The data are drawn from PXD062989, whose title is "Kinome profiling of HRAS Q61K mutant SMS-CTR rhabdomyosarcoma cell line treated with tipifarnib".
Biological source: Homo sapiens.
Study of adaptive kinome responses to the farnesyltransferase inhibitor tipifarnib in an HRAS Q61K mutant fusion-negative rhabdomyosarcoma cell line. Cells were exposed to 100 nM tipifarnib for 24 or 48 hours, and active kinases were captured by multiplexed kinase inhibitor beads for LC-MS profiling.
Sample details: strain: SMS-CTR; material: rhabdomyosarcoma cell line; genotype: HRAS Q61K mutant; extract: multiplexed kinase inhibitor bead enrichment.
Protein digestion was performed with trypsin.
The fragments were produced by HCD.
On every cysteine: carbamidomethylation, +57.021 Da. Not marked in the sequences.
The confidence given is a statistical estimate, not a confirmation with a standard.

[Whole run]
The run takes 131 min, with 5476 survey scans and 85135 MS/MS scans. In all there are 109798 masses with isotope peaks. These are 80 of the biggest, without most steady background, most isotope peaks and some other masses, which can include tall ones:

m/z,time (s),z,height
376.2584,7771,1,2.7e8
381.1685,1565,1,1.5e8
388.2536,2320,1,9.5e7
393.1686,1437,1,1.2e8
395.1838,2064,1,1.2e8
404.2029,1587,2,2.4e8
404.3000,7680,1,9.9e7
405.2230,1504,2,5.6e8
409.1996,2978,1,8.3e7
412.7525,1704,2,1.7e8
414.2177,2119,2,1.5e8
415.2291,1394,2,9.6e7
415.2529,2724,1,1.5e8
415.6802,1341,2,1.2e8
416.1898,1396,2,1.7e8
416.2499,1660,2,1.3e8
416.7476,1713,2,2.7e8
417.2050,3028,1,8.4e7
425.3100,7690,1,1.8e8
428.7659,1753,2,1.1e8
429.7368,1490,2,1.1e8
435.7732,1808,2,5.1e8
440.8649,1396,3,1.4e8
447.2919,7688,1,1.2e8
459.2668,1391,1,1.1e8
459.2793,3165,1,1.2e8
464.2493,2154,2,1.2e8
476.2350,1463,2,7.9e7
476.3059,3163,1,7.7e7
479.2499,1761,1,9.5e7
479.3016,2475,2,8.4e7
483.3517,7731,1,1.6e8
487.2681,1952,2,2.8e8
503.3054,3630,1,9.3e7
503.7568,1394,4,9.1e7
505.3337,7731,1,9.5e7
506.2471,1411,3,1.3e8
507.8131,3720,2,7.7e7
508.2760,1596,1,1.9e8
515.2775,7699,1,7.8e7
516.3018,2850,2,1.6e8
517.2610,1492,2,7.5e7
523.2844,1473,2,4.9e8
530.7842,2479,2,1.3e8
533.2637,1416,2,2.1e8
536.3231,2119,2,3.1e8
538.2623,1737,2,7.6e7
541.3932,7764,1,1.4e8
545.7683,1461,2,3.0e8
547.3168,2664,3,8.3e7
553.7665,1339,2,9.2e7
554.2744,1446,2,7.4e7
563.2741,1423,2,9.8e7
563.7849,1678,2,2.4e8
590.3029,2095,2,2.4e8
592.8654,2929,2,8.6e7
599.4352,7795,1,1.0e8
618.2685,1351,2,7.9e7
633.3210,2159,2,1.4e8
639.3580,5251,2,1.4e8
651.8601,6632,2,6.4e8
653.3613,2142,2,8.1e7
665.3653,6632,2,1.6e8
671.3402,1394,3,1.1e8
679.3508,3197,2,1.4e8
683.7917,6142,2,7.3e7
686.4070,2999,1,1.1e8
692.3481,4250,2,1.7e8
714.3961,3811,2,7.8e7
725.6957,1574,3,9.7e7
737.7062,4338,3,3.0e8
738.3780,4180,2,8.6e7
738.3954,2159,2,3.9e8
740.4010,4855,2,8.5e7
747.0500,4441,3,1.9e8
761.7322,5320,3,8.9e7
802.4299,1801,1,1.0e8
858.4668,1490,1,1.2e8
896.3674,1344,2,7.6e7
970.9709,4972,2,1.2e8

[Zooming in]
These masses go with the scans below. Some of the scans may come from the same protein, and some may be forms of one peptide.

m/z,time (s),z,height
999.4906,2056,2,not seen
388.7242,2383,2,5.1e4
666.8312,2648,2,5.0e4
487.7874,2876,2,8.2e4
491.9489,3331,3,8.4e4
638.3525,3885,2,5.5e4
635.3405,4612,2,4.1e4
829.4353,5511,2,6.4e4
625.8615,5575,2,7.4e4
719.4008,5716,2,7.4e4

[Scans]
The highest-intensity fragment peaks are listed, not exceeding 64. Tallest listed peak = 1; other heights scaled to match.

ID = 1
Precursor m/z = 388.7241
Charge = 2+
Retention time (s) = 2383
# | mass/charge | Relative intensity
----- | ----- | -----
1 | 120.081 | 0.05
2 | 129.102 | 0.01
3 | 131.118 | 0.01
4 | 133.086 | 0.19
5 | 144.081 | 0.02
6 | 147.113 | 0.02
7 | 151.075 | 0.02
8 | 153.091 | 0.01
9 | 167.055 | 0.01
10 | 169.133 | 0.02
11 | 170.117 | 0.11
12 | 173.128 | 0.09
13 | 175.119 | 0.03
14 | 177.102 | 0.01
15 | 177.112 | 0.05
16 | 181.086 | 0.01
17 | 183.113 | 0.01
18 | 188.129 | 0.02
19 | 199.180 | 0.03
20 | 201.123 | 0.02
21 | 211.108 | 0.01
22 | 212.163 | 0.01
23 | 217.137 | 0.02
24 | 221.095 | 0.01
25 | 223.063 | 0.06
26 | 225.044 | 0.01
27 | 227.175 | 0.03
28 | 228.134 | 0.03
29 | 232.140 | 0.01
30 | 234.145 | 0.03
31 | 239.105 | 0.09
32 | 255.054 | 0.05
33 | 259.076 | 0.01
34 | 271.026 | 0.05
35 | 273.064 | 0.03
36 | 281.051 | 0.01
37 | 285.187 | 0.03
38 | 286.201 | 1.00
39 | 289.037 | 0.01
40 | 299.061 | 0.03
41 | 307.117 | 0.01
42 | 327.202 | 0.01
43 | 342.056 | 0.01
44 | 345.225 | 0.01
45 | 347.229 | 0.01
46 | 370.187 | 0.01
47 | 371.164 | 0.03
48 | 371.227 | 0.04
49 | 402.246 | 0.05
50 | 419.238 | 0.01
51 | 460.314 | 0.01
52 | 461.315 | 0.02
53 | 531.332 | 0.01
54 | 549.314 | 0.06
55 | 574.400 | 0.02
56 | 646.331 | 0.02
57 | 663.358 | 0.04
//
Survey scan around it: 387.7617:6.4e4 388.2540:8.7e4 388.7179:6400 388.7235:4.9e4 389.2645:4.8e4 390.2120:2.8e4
Call: QVFGLGR
Confidence in the match: favoured, 75%
Fragment matches:
- y5, 549.314
- Imm-F, 120.081
- y4, 402.246
- b2, 228.134
- y1, 175.119
- y2, 232.140
- b2-NH3, 211.108
- y3, 345.225

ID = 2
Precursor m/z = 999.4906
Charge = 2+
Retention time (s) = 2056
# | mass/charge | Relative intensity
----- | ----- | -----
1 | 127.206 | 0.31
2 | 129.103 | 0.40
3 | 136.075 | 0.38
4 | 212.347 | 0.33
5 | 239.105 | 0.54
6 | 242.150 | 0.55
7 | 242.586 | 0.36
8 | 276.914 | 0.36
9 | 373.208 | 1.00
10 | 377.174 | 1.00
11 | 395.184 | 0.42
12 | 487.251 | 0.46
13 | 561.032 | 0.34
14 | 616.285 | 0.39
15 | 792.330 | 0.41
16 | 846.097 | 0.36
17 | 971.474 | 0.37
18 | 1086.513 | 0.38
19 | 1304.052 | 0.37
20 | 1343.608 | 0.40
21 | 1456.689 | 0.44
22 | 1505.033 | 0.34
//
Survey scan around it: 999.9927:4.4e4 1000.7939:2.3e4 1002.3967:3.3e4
Call: LQQTALQEDQENINPEK
Confidence in the match: probable, 90%
Fragment matches:
- y3, 373.208
- b2, 242.150
- y4, 487.251
- y12, 1456.689
- y1-H2O, 129.103
- y11, 1343.608
- y9, 1086.513
- y8, 971.474

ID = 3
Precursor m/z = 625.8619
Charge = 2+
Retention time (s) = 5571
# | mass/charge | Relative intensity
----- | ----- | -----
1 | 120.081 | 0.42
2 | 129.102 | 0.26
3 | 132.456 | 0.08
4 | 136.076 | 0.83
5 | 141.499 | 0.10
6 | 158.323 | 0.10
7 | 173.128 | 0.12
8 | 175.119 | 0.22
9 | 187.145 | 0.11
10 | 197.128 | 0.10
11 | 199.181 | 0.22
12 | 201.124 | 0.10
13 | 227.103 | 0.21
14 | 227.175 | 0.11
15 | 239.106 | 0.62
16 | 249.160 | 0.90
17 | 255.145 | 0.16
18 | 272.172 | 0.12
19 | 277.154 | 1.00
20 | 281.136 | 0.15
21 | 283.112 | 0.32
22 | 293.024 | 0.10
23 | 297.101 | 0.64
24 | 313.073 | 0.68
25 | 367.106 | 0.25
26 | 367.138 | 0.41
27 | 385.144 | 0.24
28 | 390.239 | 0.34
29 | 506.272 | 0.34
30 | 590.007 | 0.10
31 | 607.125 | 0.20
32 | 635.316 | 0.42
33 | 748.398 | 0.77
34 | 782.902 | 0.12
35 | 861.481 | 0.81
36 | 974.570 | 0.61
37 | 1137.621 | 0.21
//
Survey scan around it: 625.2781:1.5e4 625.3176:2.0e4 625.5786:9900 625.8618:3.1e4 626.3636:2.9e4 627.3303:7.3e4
Call: IYLILEYAPR
Confidence in the match: secure, 99%
Fragment matches:
- b2, 277.154
- a2, 249.160
- Imm-Y, 136.076
- y7, 861.481
- y6, 748.398
- y8, 974.570
- y5, 635.316
- y4, 506.272
- b3, 390.239
- y1, 175.119
- internal LI-CO, 199.181
- y9, 1137.621
- y2-NH3, 255.145
- y2, 272.172
- internal LI, 227.175

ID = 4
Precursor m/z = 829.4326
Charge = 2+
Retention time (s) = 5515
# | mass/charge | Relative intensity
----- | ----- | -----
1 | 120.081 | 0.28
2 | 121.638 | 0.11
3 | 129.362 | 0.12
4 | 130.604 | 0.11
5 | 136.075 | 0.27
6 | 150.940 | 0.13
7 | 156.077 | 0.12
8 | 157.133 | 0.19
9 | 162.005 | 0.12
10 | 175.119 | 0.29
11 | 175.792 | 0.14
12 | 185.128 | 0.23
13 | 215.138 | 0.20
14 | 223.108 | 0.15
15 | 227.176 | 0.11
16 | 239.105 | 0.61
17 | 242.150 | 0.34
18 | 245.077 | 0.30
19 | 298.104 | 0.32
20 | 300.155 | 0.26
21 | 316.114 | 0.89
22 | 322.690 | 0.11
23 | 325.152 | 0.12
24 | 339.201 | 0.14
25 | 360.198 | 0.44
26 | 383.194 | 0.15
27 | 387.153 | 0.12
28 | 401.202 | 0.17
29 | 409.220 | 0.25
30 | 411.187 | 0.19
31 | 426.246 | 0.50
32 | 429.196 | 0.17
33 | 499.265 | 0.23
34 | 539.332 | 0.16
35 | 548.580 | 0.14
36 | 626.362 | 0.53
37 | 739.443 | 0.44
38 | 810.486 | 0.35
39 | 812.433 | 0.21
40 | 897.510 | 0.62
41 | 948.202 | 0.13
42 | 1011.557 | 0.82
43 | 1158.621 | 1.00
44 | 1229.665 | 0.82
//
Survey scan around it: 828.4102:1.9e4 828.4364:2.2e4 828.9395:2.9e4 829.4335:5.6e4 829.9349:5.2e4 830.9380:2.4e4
Call: EDALAFNSAISLPGPR
Confidence in the match: secure, 99%
Fragment matches:
- y11, 1158.621
- b3, 316.114
- y10, 1011.557
- y12, 1229.665
- y9, 897.510
- y6, 626.362
- y4, 426.246
- y7, 739.443
- y8, 810.486
- b3-H2O, 298.104
- b2, 245.077
- y1, 175.119
- Imm-F, 120.081
- internal DAL, 300.155
- y4-NH3, 409.220
- internal AL, 185.128
- b4-H2O, 411.187
- internal AL-CO, 157.133
- a4, 401.202
- b4, 429.196
- y5, 539.332

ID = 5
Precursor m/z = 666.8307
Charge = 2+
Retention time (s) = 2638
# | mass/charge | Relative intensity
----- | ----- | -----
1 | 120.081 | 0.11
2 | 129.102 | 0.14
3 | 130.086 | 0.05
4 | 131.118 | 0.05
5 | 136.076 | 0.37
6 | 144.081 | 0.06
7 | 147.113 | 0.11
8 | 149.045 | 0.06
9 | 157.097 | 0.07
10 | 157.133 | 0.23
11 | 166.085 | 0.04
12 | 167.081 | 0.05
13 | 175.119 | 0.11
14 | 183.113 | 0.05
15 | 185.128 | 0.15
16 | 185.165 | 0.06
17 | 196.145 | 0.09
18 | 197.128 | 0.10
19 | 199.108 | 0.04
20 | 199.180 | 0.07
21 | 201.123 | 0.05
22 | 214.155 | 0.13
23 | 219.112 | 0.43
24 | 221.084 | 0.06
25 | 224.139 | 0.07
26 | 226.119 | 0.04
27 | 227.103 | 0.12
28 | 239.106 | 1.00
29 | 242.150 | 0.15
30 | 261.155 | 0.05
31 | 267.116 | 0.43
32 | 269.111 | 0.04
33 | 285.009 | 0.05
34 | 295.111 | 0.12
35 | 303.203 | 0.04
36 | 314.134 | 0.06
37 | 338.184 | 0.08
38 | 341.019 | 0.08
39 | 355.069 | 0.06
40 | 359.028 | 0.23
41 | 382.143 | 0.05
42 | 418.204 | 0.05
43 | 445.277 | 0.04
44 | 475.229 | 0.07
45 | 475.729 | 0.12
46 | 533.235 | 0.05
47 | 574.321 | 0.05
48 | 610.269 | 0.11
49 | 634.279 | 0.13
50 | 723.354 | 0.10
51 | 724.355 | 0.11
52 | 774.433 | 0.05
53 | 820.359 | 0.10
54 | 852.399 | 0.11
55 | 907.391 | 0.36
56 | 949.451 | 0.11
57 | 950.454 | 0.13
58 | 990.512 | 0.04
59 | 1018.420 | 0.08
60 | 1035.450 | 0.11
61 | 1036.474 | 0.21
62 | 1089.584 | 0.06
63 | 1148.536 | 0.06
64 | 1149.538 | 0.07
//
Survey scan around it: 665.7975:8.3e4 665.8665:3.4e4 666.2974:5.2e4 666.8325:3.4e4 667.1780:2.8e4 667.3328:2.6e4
Call: AILQSWTDNER
Confidence in the match: secure, 99%
Fragment matches:
- y7, 907.391
- a2, 157.133
- b2, 185.128
- y5, 634.279
- y1, 175.119
- y8, 1035.450
- y6, 820.359
- y8-NH3, 1018.420
- y9 M+1, 1149.538
- y9, 1148.536
- y4, 533.235
- y3, 418.204

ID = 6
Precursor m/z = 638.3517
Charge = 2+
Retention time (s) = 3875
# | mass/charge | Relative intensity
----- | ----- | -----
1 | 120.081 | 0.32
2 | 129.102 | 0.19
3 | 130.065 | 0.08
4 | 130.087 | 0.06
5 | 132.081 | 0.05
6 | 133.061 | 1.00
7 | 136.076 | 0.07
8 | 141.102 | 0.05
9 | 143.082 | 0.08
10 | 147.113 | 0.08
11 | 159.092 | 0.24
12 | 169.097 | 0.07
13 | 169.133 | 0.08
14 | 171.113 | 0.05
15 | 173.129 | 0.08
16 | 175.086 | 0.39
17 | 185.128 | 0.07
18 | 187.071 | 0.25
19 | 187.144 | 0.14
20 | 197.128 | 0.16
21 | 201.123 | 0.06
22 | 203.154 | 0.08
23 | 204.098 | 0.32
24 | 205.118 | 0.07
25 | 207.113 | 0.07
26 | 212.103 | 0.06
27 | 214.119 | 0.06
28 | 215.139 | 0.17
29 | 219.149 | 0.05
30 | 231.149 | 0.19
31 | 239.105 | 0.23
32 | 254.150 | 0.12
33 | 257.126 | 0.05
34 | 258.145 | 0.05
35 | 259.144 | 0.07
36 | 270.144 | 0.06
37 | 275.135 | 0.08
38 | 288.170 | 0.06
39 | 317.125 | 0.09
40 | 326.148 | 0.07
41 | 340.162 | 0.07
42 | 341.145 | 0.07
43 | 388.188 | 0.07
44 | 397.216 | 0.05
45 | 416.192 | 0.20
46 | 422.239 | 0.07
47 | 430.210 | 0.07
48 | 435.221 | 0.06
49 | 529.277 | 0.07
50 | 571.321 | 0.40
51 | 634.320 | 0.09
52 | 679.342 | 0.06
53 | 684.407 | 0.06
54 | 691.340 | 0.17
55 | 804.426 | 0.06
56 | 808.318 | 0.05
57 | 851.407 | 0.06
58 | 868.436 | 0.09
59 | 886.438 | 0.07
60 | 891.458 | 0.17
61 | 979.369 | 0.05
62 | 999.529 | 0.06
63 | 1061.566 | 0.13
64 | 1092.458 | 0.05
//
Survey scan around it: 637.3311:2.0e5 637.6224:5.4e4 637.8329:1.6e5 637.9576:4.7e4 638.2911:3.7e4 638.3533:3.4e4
Call: LTGLSIGPDFQK
Confidence in the match: secure, 99%
Fragment matches:
- Imm-F, 120.081
- y1-H2O, 129.102
- y6, 691.340
- b2, 215.139
- y8, 891.458
- b2-H2O, 197.128
- a2, 187.144
- y10, 1061.566
- b3-H2O, 254.150
- y5, 634.320
- y1, 147.113
- y3, 422.239
- y1-NH3, 130.087
- y7, 804.426
- y2-NH3, 258.145

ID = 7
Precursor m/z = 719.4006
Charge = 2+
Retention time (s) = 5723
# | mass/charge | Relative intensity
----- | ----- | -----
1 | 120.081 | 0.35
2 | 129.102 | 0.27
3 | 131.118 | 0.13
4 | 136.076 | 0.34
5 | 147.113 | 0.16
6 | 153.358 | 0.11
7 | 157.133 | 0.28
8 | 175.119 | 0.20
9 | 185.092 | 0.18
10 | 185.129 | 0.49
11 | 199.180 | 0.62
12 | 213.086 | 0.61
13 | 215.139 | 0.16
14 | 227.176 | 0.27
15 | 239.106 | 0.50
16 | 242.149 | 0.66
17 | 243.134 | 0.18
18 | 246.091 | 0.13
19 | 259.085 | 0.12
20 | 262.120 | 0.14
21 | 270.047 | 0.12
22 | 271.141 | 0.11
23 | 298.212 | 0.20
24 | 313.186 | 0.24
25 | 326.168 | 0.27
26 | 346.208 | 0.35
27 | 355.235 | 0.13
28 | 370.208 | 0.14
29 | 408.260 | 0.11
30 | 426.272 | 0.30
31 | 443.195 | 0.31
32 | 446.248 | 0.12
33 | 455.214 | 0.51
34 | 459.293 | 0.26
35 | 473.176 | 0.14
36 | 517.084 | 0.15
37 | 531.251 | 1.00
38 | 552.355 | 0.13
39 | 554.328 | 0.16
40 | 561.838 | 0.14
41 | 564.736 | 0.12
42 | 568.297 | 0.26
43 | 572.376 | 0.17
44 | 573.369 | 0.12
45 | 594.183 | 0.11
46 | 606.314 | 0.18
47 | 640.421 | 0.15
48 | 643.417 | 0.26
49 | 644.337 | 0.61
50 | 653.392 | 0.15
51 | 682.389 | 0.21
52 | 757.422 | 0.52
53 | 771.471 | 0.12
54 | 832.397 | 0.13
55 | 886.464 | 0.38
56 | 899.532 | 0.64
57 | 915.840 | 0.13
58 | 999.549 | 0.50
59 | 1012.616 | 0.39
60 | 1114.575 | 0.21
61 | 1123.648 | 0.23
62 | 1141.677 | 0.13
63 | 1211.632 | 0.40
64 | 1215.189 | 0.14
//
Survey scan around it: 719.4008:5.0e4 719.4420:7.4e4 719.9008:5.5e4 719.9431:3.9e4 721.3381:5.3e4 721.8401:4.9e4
Call: LLPDLEILPSGDR
Confidence in the match: secure, 99%
Fragment matches:
- y5, 531.251
- a2, 199.180
- y6, 644.337
- y7, 757.422
- internal PDLE, 455.214
- y9, 999.549
- y11, 1211.632
- y8, 886.464
- b2, 227.176
- internal PDLEI, 568.297
- y10, 1114.575
- y1, 175.119
- y11^2+, 606.314
- y7-H2O^2+, 370.208

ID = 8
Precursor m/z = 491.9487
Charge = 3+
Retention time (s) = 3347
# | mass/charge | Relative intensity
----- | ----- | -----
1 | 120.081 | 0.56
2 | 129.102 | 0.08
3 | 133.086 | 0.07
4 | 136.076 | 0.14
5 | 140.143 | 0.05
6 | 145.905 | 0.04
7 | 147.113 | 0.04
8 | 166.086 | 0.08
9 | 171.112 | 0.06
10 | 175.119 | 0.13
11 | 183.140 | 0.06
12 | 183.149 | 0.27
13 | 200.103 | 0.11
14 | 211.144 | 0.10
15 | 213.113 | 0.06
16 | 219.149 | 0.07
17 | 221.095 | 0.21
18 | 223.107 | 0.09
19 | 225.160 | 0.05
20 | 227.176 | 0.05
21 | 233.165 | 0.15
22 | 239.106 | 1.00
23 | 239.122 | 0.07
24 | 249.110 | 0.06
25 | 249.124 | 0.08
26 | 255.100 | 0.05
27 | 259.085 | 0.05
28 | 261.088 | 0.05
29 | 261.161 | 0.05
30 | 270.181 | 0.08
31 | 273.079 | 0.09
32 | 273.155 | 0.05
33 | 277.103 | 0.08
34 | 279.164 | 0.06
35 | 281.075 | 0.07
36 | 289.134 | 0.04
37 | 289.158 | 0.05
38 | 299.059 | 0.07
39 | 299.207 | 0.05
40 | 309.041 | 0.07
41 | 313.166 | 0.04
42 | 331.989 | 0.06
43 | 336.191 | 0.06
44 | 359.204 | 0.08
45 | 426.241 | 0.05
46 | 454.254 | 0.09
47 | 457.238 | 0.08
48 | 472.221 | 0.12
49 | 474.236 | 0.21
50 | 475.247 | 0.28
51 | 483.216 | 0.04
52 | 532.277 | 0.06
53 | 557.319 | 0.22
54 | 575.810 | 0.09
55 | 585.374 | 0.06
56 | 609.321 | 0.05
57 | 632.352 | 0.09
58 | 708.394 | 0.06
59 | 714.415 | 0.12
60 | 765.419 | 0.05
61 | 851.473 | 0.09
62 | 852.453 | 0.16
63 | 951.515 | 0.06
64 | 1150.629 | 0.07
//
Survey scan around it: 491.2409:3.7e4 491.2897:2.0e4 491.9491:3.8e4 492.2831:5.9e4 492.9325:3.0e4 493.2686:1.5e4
Call: LPLAQVSAHPWVR
Confidence in the match: secure, 99%
Fragment matches:
- a2, 183.149
- y4, 557.319
- y7, 852.453
- y1, 175.119
- b2, 211.144
- y11^2+, 632.352
- y10^2+, 575.810
- y12^3+, 454.254
- y8, 951.515
- y4^2+, 279.164
- y6, 765.419
Probably mixed in: FLTTYHELIPSR, charge 3, m/z 492.93; its peaks: b2 261.161, y3 359.204, y5 585.374, y6 714.415, y7 851.473

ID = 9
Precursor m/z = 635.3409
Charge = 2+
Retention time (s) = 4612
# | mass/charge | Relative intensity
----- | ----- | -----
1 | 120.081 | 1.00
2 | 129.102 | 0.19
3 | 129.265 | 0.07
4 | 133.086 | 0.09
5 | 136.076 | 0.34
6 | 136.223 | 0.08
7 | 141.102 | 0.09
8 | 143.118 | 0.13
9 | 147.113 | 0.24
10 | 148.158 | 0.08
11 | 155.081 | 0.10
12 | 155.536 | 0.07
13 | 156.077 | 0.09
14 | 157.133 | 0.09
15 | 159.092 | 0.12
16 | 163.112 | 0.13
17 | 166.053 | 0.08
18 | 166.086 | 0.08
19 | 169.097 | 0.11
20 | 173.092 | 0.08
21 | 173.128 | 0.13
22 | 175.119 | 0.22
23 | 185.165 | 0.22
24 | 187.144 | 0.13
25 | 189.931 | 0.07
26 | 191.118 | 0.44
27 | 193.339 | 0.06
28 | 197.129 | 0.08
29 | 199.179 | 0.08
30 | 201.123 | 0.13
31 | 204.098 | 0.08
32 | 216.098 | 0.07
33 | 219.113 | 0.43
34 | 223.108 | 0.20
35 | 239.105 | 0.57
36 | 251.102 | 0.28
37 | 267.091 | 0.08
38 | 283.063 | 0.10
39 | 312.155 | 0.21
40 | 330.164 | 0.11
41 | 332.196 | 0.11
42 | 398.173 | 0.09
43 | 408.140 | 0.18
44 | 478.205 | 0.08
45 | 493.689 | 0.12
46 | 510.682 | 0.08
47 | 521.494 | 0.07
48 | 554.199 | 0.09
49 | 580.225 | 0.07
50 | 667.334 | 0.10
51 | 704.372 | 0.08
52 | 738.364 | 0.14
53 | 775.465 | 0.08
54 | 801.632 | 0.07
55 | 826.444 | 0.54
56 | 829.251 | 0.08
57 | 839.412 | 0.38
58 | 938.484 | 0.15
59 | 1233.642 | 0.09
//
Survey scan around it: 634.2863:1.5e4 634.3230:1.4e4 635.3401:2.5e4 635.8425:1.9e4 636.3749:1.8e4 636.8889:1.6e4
Call: FALVTAYEDIK
Confidence in the match: secure, 99%
Fragment matches:
- Imm-F, 120.081
- a2, 191.118
- b2, 219.113
- y7, 839.412
- Imm-Y, 136.076
- y1, 147.113
- y1-H2O, 129.102
- internal YED, 408.140
- y8, 938.484
- y6, 738.364
- b3, 332.196
- y5, 667.334

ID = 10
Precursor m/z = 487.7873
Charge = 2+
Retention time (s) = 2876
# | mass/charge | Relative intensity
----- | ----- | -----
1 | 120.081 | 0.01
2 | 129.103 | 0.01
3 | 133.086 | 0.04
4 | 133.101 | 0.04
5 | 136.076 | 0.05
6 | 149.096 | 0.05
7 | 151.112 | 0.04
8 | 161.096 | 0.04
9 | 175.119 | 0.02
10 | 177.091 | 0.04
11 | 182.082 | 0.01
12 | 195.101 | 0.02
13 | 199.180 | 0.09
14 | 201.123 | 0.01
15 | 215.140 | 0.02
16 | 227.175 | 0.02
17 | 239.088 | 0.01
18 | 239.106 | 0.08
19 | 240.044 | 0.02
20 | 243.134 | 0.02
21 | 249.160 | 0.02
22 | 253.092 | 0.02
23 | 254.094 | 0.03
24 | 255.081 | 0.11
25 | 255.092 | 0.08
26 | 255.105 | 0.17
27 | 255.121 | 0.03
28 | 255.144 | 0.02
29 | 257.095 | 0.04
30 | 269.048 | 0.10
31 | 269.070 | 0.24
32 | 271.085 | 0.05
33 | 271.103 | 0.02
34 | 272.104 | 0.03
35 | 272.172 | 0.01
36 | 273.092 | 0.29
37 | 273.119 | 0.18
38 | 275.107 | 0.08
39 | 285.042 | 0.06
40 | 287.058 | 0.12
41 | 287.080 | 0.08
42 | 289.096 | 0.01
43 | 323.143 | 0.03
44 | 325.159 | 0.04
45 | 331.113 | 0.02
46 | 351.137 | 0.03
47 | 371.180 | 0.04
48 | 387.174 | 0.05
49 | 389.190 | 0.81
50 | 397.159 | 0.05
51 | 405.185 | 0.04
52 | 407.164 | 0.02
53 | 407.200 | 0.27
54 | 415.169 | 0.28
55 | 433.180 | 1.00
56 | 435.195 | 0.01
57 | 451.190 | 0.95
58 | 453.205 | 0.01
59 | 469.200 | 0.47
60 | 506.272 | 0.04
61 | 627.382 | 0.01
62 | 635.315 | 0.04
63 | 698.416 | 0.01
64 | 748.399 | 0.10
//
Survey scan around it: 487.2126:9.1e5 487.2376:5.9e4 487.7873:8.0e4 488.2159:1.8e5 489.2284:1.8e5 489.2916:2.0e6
Compared with scan 3, this peptide measures about 276.15 Da lighter. Shared peaks include scan 3's y1, y2, y4, y5 and y6.
Call: LILEYAPR
Confidence in the match: favoured, 65%
Fragment matches:
- y6, 748.399
- a2, 199.180
- Imm-Y, 136.076
- y4, 506.272
- y5, 635.315
- b2, 227.175
- y1, 175.119
- y2-NH3, 255.144
- y2, 272.172

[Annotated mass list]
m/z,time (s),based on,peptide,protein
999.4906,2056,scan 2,LQQTALQEDQENINPEK,CCNA2
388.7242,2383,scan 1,QVFGLGR (uncertain),"CNN2, if the peptide is right"
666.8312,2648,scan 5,AILQSWTDNER,AZI2
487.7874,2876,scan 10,LILEYAPR (uncertain),"AURKB (or a close relative), if the peptide is right"
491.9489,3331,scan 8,LPLAQVSAHPWVR,AURKB
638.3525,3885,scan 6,LTGLSIGPDFQK,CNN2
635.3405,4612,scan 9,FALVTAYEDIK,AZI2
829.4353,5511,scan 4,EDALAFNSAISLPGPR,CCNA2
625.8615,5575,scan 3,IYLILEYAPR,AURKB
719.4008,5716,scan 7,LLPDLEILPSGDR,ABCC1

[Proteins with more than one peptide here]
- Scans 2 and 4: 2 peptides of Cyclin-A2 (CCNA2, P20248). These scans cover residues 21-37 and 123-138 of its 432 residues.
- Scans 3 and 8: 2 peptides of Aurora kinase B (AURKB, Q96GD4). These scans cover residues 150-159 and 316-328 of its 344 residues. Scan 10 may belong here too.
- Scans 5 and 9: 2 peptides of 5-azacytidine-induced protein 2 (AZI2, Q9H6S1). These scans cover residues 39-49 and 314-324 of its 392 residues.